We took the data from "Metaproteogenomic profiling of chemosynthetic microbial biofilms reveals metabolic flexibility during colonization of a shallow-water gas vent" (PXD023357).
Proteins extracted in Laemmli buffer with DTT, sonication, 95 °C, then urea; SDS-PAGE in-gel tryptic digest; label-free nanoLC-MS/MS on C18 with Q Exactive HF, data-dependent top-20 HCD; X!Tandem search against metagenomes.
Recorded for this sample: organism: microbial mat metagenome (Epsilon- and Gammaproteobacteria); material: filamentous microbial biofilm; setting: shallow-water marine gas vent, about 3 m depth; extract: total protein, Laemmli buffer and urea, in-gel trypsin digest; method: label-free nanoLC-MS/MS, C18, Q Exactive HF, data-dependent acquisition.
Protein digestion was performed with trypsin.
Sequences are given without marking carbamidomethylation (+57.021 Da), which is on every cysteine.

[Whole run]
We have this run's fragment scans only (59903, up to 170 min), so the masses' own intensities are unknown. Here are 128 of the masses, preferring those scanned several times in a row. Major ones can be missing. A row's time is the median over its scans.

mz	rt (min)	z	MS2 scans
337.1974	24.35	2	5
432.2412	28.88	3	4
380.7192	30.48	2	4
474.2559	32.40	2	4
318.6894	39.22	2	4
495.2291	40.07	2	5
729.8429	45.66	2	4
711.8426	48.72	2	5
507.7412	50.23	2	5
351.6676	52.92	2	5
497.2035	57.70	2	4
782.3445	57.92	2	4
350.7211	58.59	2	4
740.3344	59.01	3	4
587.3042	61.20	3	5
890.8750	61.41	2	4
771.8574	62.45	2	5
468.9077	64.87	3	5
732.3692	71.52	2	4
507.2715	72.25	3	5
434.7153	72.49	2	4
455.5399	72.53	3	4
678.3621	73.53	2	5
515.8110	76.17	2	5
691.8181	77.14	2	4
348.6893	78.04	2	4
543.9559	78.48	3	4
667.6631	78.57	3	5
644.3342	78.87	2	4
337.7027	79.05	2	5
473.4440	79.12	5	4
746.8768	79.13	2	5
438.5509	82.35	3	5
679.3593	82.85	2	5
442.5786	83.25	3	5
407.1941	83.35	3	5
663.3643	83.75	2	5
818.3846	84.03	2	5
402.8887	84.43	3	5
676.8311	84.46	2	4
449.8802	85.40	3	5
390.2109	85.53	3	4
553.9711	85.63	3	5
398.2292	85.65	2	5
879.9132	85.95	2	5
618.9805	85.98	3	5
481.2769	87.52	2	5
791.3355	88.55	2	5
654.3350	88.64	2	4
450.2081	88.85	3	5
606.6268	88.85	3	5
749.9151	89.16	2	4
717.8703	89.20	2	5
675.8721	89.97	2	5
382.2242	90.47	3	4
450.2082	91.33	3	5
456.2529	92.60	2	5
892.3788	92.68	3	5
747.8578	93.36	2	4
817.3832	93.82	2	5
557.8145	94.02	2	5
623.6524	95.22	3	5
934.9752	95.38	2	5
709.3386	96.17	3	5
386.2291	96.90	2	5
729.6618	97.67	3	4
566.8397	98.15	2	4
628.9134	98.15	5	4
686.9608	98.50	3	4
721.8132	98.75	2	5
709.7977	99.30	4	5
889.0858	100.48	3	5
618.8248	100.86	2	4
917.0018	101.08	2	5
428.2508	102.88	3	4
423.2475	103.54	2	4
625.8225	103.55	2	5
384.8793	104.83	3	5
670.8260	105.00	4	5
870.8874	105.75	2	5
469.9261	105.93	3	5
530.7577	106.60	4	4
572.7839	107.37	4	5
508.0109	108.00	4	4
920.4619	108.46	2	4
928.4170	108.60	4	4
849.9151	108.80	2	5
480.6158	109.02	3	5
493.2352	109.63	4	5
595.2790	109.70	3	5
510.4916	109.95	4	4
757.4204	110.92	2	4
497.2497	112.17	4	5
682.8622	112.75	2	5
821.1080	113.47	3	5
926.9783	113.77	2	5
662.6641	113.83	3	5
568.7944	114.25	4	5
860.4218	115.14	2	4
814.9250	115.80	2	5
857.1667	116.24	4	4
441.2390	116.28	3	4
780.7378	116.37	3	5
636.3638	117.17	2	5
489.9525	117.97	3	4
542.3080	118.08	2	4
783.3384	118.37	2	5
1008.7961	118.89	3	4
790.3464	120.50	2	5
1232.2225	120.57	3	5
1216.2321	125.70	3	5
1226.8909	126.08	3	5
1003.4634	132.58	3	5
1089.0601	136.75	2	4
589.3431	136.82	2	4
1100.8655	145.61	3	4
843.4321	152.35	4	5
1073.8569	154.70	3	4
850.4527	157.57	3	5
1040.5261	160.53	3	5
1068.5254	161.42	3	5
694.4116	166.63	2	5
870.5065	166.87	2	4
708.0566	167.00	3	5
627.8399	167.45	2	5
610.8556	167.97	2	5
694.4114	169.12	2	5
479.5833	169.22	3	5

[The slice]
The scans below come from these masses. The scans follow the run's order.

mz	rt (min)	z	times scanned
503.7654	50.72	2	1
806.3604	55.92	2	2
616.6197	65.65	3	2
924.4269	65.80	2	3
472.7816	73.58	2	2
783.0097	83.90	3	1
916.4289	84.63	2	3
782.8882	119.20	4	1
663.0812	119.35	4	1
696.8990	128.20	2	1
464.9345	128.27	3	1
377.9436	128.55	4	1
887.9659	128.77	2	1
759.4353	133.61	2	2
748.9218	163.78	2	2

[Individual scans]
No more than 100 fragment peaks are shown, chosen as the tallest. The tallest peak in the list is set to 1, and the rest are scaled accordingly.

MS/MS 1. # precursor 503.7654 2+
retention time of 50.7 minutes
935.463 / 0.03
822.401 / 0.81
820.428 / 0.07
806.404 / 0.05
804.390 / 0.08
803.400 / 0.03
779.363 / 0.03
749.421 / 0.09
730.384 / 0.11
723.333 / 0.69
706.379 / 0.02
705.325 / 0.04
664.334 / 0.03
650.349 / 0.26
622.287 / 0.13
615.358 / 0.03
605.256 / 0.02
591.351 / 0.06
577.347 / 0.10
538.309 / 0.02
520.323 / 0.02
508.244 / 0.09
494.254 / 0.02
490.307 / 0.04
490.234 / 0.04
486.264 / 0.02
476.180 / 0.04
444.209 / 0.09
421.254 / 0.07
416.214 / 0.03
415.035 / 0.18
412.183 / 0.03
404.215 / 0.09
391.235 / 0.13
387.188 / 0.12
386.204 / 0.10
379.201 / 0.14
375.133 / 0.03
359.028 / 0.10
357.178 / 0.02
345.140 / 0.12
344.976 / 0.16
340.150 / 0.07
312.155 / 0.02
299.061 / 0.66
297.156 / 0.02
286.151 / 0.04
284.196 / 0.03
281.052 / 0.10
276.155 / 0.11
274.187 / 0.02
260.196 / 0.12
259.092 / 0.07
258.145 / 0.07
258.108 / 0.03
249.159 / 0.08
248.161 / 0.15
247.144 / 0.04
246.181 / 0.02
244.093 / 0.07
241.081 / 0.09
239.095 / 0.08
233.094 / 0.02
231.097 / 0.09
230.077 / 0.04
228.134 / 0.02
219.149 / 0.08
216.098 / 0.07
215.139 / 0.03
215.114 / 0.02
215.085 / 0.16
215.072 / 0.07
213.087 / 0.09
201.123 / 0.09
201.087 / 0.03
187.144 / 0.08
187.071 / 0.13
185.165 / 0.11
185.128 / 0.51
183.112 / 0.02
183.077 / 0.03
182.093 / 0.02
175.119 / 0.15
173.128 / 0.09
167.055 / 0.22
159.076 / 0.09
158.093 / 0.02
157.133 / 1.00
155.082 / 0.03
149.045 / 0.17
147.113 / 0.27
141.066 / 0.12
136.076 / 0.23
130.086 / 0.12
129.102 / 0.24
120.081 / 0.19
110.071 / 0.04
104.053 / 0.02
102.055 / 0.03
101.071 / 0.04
Putative peptide: ALVTNEMTK
Assignment confidence: 0.99
Alternative assignments: nothing close
Fragment ions: 157.133 (a2), 822.401 (y7), 723.333 (y6), 185.128 (b2), 147.113 (y1), 129.102 (y1-H2O), 248.161 (y2), 379.201 (y3), 622.287 (y5), 345.140 (int. TNE), 130.086 (y1-NH3), 508.244 (y4), 444.209 (int. VTNE), 804.390 (y7-H2O), 705.325 (y6-H2O), 476.180 (int. TNEM), 490.234 (y4-H2O), 284.196 (b3), 102.055 (imm. E), 375.133 (int. NEM), 605.256 (y5-NH3), 104.053 (imm. M)

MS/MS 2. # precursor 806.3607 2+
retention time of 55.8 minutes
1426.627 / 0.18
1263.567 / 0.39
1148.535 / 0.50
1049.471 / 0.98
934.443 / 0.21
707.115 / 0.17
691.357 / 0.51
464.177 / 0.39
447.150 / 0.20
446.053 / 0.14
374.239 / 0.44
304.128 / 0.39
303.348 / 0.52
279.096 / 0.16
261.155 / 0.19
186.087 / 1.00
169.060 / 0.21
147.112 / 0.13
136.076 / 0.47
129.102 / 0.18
Putative peptide: ANYDVDNQTSELDK
Assignment confidence: 0.90
Alternative assignments: nothing close
Fragment ions: 186.087 (b2), 1049.471 (y9), 1148.535 (y10), 136.076 (imm. Y), 464.177 (b4), 1263.567 (y11), 934.443 (y8), 169.060 (b2-NH3), 447.150 (b4-NH3), 1426.627 (y12), 129.102 (y1-H2O), 279.096 (int. YD), 147.112 (y1)

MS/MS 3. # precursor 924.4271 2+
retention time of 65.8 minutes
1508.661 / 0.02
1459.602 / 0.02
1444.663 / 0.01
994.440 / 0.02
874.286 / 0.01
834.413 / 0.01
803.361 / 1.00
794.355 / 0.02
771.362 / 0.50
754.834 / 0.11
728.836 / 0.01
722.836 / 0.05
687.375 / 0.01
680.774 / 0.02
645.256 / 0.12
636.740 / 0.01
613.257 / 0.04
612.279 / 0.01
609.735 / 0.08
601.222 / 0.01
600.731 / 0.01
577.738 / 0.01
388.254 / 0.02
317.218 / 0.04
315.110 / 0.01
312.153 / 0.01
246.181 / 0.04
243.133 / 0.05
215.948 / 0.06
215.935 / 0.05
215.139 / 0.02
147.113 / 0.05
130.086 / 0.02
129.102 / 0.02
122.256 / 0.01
Putative peptide: IEPPGCSLCM(+15.99)GNQAAVK
Assignment confidence: 0.99
Alternative assignments: nothing close
Fragment ions: 803.361 (y15++), 771.362 (y15-CH4SO++), 754.834 (y14++), 147.113 (y1), 722.836 (y14-CH4SO++), 243.133 (b2), 317.218 (y3), 246.181 (y2), 130.086 (y1-NH3), 1508.661 (y14), 388.254 (y4), 215.139 (a2), 994.440 (y9), 129.102 (y1-H2O), 794.355 (y15-H2O++), 1444.663 (y14-CH4SO), 612.279 (int. PPGCSL), 687.375 (y7), 834.413 (y8), 315.110 (int. PGC)

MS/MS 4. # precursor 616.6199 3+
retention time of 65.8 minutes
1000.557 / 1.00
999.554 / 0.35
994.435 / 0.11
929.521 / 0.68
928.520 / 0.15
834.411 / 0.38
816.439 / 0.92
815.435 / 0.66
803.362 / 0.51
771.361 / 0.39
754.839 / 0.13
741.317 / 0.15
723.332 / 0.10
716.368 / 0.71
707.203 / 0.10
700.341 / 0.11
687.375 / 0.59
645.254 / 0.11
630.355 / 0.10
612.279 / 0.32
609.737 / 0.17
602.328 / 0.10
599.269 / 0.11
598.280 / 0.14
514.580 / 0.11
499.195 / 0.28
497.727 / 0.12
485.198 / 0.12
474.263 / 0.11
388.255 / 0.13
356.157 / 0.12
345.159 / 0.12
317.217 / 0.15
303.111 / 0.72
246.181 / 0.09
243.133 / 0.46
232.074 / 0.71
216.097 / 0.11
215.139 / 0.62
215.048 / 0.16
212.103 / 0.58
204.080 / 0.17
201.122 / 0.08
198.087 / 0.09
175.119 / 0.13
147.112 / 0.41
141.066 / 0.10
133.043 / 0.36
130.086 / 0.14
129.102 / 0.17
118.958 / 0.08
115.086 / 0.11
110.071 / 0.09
The same neutral mass as scan 3, at another charge and at about the same time. Shared peaks include scan 3's y2, y3, y4, y7, y8, y9, y14++ and y15++.
Putative peptide: IEPPGCSLCM(+15.99)GNQAAVK
Assignment confidence: 0.99
Alternative assignments: nothing close
Fragment ions: 215.139 (a2), 687.375 (y7), 803.362 (y15++), 243.133 (b2), 147.112 (y1), 771.361 (y15-CH4SO++), 834.411 (y8), 133.043 (imm. C(cam)), 612.279 (int. PPGCSL), 499.195 (int. PPGCS), 129.102 (y1-H2O), 317.217 (y3), 741.317 (b7), 130.086 (y1-NH3), 388.255 (y4), 754.839 (y14++), 497.727 (y9++), 994.435 (y9), 630.355 (y6), 246.181 (y2)
Looks chimeric with: ACALVNQELGR (2+), giving 175.119 (y1), 232.074 (b2), 303.111 (b3), 474.263 (y4), 602.328 (y5), 716.368 (y6), 815.435 (y7), 928.520 (y8), 999.554 (y9)

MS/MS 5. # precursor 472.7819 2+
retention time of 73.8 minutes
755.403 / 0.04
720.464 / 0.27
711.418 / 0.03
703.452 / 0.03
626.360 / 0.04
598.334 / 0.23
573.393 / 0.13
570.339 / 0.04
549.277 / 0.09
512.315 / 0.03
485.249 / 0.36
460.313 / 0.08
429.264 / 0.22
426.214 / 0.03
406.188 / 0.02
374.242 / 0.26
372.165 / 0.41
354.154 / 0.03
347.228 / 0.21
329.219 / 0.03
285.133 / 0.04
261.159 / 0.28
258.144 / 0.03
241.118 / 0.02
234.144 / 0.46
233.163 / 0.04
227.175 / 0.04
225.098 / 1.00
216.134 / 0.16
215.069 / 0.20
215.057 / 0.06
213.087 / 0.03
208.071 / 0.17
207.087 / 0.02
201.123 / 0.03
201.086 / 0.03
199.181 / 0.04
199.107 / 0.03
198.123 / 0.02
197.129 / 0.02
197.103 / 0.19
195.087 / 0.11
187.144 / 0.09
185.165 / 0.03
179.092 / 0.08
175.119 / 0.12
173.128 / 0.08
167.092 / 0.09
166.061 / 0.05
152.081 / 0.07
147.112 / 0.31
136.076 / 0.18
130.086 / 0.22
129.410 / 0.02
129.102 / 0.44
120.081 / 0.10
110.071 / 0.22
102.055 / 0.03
Putative peptide: SHFLIISK
Assignment confidence: 0.99
Alternative assignments: nothing close
Fragment ions: 225.098 (b2), 234.144 (y2), 129.102 (y1-H2O), 372.165 (b3), 485.249 (b4), 147.112 (y1), 261.159 (int. FL), 720.464 (y6), 374.242 (int. FLI), 598.334 (b5), 110.071 (imm. H), 130.086 (y1-NH3), 429.264 (y7++), 347.228 (y3), 197.103 (a2), 216.134 (y2-H2O), 573.393 (y5), 120.081 (imm. F), 460.313 (y4), 173.128 (int. IS-CO), 570.339 (a5), 233.163 (int. FL-CO), 199.181 (int. LI-CO), 227.175 (int. LI), 285.133 (int. HF), 354.154 (b3-H2O), 329.219 (y3-H2O), 201.123 (int. IS), 711.418 (b6), 207.087 (b2-H2O)

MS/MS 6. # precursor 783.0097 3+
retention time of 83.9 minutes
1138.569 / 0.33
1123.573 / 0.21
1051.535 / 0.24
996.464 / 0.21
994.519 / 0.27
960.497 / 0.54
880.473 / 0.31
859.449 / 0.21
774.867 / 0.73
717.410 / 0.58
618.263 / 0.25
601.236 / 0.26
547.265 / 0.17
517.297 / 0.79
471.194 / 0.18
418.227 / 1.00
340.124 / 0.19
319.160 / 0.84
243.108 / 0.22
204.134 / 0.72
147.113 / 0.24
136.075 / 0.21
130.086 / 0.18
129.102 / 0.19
Putative peptide: NNQNCGEEEMSGNYTVVVDGK picked at isotope +3
Assignment confidence: 0.90
Alternative assignments: nothing close
Fragment ions: 418.227 (y4), 319.160 (y3), 517.297 (y5), 204.134 (y2), 717.410 (y7), 1138.569 (y11), 880.473 (y8), 994.519 (y9), 147.113 (y1), 1051.535 (y10), 243.108 (int. NQ), 136.075 (imm. Y), 340.124 (b3-NH3), 129.102 (y1-H2O), 130.086 (y1-NH3), 471.194 (b4)

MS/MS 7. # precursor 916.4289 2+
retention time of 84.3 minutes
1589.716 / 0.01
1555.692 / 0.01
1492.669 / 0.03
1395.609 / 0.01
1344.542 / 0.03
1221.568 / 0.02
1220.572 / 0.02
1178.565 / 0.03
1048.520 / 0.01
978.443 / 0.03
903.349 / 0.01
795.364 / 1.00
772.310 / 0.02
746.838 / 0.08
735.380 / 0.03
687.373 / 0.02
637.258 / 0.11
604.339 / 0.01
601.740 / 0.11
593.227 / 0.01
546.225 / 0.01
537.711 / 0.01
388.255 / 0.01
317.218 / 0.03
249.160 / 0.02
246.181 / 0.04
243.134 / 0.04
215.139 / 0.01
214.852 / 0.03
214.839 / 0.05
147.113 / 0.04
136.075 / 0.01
Compared with scan 4, the neutral mass is about 15.99 Da lighter. Shared peaks include that scan's b2, y1, y2, y3, y4 and y7. Shifted by that mass, divided by the ion's charge: that scan's y9 to 978.443, y14++ to 746.838, y15++ to 795.364.
Putative peptide: IEPPGCSLCMGNQAAVK
Assignment confidence: 0.99
Alternative assignments: nothing close
Fragment ions: 795.364 (y15++), 746.838 (y14++), 147.113 (y1), 243.134 (b2), 246.181 (y2), 1492.669 (y14), 978.443 (y9), 317.218 (y3), 1178.565 (y11), 687.373 (y7), 215.139 (a2), 1395.609 (y13), 388.255 (y4), 1589.716 (y15)

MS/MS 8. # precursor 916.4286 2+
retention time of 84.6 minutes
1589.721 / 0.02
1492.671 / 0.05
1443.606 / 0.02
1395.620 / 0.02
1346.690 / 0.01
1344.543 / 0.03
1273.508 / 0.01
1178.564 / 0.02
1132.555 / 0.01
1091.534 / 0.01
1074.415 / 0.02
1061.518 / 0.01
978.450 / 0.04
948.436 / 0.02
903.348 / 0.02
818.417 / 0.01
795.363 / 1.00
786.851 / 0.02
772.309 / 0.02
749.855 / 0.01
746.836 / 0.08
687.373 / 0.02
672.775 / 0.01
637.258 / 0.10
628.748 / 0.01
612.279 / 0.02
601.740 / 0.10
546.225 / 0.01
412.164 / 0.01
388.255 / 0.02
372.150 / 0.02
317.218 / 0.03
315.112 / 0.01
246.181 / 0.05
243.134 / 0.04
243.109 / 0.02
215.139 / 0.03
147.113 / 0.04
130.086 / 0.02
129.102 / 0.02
Same precursor as scan 7 and at about the same time. Shared peaks include that scan's y7, y9, y11, y13, y14, y14++, y15 and y15++.
Putative peptide: IEPPGCSLCMGNQAAVK
Assignment confidence: 0.99
Alternative assignments: nothing close
Fragment ions: 795.363 (y15++), 746.836 (y14++), 1492.671 (y14), 246.181 (y2), 147.113 (y1), 243.134 (b2), 978.450 (y9), 215.139 (a2), 317.218 (y3), 786.851 (y15-NH3++), 1178.564 (y11), 687.373 (y7), 129.102 (y1-H2O), 243.109 (int. NQ), 130.086 (y1-NH3), 1589.721 (y15), 388.255 (y4), 1395.620 (y13), 612.279 (int. PPGCSL), 818.417 (y8), 1091.534 (y10), 412.164 (int. PPGC), 315.112 (int. PGC)

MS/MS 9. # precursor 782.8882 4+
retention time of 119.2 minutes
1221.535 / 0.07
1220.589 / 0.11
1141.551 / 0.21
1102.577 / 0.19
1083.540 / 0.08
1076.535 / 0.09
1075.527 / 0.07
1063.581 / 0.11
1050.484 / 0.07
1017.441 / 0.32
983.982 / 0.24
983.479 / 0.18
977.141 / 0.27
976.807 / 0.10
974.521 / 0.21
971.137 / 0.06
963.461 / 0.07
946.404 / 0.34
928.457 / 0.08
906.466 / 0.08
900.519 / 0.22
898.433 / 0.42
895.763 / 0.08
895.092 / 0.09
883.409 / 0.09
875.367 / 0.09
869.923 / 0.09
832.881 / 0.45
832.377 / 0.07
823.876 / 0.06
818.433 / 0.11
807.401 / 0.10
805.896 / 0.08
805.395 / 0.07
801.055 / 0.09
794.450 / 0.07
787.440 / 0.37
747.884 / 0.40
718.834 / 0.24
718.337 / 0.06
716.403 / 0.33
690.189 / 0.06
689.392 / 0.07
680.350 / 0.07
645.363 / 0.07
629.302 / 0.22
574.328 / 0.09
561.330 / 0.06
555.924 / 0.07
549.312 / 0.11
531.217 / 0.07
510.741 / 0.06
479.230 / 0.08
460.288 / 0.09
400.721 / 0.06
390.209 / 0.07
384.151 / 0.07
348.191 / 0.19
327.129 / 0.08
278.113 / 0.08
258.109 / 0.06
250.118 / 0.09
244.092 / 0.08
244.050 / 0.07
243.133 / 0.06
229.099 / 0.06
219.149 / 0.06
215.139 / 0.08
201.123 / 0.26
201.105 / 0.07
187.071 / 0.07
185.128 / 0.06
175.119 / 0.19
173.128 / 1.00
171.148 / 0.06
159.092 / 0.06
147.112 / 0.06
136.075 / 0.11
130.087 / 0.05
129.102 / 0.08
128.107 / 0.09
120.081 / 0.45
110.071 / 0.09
Putative peptide: SIFVYTHDSIGLGEDGPTHQGVEQTATLR
Assignment confidence: 0.99
Alternative assignments: nothing close
Fragment ions: 173.128 (a2), 120.081 (imm. F), 898.433 (y17++), 747.884 (y14++), 977.141 (y27+++ isotope), 201.123 (b2), 983.982 (y19++ isotope), 974.521 (y9), 1102.577 (y10), 175.119 (y1), 348.191 (b3), 983.479 (y19++), 136.075 (imm. Y), 1220.589 (b11), 818.433 (y7), 976.807 (y27+++), 110.071 (imm. H), 869.923 (y16++), 460.288 (y4), 805.896 (y15++ isotope), 1083.540 (y21++), 215.139 (int. TL), 689.392 (y6), 805.395 (y15++), 1050.484 (b9), 187.071 (int. GE), 963.461 (b8), 561.330 (y5), 258.109 (int. EQ), 400.721 (y7-H2O++)

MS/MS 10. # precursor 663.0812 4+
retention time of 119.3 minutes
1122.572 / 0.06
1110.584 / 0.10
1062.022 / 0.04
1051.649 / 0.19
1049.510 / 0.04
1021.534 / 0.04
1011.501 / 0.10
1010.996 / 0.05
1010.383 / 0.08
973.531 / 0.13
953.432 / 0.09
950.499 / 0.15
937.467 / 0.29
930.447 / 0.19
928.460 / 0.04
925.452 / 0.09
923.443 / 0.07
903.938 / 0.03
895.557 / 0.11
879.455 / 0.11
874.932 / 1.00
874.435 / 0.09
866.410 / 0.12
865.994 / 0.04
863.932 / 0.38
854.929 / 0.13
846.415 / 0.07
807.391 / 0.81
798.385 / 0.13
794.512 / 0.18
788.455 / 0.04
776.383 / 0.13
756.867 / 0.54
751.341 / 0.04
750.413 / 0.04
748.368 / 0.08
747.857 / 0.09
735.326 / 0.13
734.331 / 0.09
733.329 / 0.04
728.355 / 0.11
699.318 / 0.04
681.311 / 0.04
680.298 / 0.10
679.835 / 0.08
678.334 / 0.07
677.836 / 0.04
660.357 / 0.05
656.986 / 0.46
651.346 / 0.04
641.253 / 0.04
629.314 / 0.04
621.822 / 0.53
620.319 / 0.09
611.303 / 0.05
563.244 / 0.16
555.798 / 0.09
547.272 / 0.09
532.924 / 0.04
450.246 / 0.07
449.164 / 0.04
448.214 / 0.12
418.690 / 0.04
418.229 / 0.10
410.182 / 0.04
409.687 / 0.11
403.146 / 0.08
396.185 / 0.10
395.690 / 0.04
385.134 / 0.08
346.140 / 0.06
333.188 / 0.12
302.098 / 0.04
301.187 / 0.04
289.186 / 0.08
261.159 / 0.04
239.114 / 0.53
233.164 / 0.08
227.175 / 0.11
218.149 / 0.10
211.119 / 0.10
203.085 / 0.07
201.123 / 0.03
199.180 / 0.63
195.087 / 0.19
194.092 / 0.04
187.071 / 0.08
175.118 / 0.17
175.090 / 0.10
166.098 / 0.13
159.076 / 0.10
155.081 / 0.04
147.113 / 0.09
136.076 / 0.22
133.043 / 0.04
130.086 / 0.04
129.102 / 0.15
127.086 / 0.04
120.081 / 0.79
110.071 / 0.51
Putative peptide: LIGEDTFFLTGTDEHGQKIEEAAK
Assignment confidence: 0.99
Alternative assignments: nothing close
Fragment ions: 807.391 (y15++), 120.081 (imm. F), 199.180 (a2), 756.867 (y14++), 110.071 (imm. H), 863.932 (y16++), 937.467 (y17++), 195.087 (int. HG), 129.102 (y1-H2O), 973.531 (y9), 854.929 (y16-H2O++), 776.383 (b7), 798.385 (y15-H2O++), 227.175 (b2), 728.355 (y13++), 159.076 (int. TG), 418.229 (y4), 218.149 (y2), 1011.501 (y18++ isotope), 1110.584 (y10), 620.319 (y11++), 147.113 (y1), 747.857 (y14-H2O++), 547.272 (y5), 555.798 (y10++), 289.186 (y3), 187.071 (int. GE), 233.164 (int. FL-CO), 403.146 (int. GEDT), 450.246 (y8-NH3++), 923.443 (b8), 1010.996 (y18++), 611.303 (b6-H2O), 660.357 (y6), 261.159 (int. FL), 677.836 (y12++), 928.460 (y17-H2O++), 130.086 (y1-NH3), 788.455 (y7), 302.098 (int. GED), 629.314 (b6), 201.123 (y2-NH3)

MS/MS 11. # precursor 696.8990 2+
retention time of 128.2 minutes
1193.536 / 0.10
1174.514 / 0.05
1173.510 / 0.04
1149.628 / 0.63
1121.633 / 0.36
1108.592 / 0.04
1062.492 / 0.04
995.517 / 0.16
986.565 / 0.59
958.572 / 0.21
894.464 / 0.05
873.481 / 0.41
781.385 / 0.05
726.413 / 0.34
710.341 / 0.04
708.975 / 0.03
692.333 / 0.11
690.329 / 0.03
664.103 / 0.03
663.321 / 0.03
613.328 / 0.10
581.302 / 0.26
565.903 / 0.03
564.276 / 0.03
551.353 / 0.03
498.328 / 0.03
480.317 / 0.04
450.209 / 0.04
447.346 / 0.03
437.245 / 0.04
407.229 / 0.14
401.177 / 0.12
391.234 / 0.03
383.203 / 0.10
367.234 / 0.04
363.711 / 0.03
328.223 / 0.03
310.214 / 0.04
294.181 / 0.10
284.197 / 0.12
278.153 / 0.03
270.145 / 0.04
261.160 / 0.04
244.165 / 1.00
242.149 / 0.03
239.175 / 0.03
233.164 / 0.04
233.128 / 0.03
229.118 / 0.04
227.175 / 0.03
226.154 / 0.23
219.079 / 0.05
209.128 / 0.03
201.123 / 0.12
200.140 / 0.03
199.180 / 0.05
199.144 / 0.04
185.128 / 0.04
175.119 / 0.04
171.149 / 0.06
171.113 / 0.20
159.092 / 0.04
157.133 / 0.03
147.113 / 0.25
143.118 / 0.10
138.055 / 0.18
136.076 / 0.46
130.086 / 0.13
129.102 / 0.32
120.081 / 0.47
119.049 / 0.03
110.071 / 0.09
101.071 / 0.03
Putative peptide: REDIVIFLYPK
Assignment confidence: 0.99
Alternative assignments: nothing close
Fragment ions: 244.165 (y2), 1149.628 (b9), 986.565 (b8), 120.081 (imm. F), 136.076 (imm. Y), 873.481 (b7), 1121.633 (a9), 726.413 (b6), 129.102 (y1-H2O), 147.113 (y1), 226.154 (y2-H2O), 958.572 (a8), 407.229 (y3), 130.086 (y1-NH3), 201.123 (int. DI-CO), 401.177 (b3), 613.328 (b5), 229.118 (int. DI), 233.164 (int. IF-CO), 437.245 (b7++), 261.160 (int. IF), 363.711 (b6++)

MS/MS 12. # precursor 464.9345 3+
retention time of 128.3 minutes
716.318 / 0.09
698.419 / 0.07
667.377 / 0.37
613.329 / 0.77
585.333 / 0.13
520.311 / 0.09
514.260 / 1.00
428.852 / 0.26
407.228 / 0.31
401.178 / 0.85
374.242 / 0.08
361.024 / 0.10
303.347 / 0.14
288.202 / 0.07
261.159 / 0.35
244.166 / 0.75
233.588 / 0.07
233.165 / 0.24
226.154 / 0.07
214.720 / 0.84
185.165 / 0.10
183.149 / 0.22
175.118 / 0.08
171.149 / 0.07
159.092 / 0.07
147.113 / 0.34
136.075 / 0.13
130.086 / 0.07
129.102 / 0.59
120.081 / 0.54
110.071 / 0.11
The same neutral mass as scan 11, in a different charge state and at about the same time. Recurring here: that scan's b3, b5, y1, y2 and y3.
Putative peptide: REDIVIFLYPK
Assignment confidence: 0.99
Alternative assignments: nothing close
Fragment ions: 514.260 (b4), 401.178 (b3), 613.329 (b5), 244.166 (y2), 129.102 (y1-H2O), 120.081 (imm. F), 667.377 (y5), 261.159 (int. IF), 147.113 (y1), 407.228 (y3), 233.165 (int. IF-CO), 136.075 (imm. Y), 585.333 (a5), 520.311 (y4), 374.242 (int. IFL), 226.154 (y2-H2O), 130.086 (y1-NH3)

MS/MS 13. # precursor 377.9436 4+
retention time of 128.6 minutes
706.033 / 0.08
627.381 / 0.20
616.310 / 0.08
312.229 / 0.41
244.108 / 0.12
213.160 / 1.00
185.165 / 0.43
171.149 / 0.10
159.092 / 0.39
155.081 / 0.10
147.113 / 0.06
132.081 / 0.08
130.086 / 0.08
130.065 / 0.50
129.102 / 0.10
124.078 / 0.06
Putative peptide: unidentified

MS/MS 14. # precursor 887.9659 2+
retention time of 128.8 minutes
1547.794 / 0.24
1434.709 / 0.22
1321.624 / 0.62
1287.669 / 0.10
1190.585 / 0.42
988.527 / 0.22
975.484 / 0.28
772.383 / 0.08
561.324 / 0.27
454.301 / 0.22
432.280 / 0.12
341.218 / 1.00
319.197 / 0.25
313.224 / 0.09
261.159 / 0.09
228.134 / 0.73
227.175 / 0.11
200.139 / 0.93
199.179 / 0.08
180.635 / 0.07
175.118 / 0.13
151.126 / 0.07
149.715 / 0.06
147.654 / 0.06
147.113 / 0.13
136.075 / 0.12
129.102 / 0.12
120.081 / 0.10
Putative peptide: no peptide assigned

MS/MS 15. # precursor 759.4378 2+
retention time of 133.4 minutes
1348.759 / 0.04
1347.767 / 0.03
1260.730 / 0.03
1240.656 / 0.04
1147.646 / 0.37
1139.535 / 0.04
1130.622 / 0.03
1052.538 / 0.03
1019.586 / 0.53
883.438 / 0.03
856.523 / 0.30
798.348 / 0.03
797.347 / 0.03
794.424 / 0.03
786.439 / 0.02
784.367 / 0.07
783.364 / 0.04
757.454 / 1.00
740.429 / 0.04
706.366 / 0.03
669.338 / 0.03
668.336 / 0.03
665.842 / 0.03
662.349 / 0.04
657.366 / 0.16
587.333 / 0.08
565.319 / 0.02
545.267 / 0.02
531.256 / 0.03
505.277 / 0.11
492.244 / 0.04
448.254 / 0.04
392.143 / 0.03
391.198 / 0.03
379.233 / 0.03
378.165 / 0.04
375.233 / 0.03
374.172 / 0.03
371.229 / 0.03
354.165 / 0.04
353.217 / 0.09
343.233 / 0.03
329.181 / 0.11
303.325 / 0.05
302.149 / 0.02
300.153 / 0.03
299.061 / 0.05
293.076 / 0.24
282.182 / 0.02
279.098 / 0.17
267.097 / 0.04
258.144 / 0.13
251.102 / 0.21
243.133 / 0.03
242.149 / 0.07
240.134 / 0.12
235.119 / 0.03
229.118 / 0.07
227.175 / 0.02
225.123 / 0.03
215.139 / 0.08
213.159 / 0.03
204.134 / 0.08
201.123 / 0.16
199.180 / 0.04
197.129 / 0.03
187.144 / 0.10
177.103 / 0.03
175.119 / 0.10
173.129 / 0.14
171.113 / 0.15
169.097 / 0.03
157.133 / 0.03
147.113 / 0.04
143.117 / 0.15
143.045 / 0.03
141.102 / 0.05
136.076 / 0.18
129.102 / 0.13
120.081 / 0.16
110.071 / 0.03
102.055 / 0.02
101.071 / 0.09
Putative peptide: AVSLQYVPTAILSR
Assignment confidence: 0.99
Alternative assignments: nothing close
Fragment ions: 757.454 (y7), 1019.586 (y9), 1147.646 (y10), 856.523 (y8), 136.076 (imm. Y), 201.123 (int. SL), 171.113 (b2), 143.117 (a2), 173.129 (int. SL-CO), 258.144 (b3), 240.134 (b3-H2O), 329.181 (int. SLQ), 175.119 (y1), 101.071 (imm. Q), 353.217 (b4-H2O), 242.149 (int. LQ), 199.180 (int. IL-CO), 1348.759 (y12 isotope), 492.244 (int. SLQY), 662.349 (b6), 740.429 (y7-NH3), 1347.767 (y12), 375.233 (y3), 343.233 (a4), 371.229 (b4), 391.198 (int. QYV), 1260.730 (y11), 379.233 (y7++), 1130.622 (y10-NH3), 197.129 (int. VP), 227.175 (int. IL), 565.319 (y10-H2O++)

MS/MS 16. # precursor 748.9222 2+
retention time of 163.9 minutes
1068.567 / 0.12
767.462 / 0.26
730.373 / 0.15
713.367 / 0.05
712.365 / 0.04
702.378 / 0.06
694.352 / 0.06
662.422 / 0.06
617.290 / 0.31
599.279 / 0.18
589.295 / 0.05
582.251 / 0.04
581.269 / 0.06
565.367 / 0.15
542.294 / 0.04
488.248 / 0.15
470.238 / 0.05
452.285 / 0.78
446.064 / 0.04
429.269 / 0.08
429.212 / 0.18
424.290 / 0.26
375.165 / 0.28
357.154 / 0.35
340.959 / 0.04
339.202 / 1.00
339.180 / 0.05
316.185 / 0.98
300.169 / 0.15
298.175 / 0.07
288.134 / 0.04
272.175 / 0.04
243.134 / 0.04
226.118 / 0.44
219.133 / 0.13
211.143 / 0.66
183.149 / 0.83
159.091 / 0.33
Putative peptide: STWLEIPQLLPLS
Assignment confidence: 0.99
Alternative assignments: nothing close
Fragment ions: 339.202 (int. IPQ), 316.185 (y3), 183.149 (int. IP-CO), 452.285 (int. IPQL), 211.143 (int. IP), 226.118 (int. PQ), 357.154 (b3-H2O), 159.091 (imm. W), 617.290 (b5), 375.165 (b3), 767.462 (y7), 429.212 (int. WLE), 599.279 (b5-H2O), 730.373 (b6), 488.248 (b4), 300.169 (int. WL), 219.133 (y2), 1068.567 (b9), 429.269 (y4), 298.175 (y3-H2O), 702.378 (a6), 662.422 (int. PQLLPL), 470.238 (b4-H2O), 589.295 (a5), 272.175 (int. WL-CO), 542.294 (int. WLEI), 243.134 (int. LE), 712.365 (b6-H2O), 288.134 (int. TW)

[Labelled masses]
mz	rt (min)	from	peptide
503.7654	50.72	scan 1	ALVTNEMTK
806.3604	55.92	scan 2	ANYDVDNQTSELDK
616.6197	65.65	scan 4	IEPPGCSLCM(+15.99)GNQAAVK
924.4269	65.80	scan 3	IEPPGCSLCM(+15.99)GNQAAVK
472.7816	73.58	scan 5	SHFLIISK
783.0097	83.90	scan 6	NNQNCGEEEMSGNYTVVVDGK picked at isotope +3
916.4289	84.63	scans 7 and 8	IEPPGCSLCMGNQAAVK
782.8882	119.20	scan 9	SIFVYTHDSIGLGEDGPTHQGVEQTATLR
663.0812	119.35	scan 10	LIGEDTFFLTGTDEHGQKIEEAAK
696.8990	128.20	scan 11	REDIVIFLYPK
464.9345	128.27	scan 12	REDIVIFLYPK
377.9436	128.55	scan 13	no label
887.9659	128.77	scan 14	no label
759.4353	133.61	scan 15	AVSLQYVPTAILSR
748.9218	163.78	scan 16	STWLEIPQLLPLS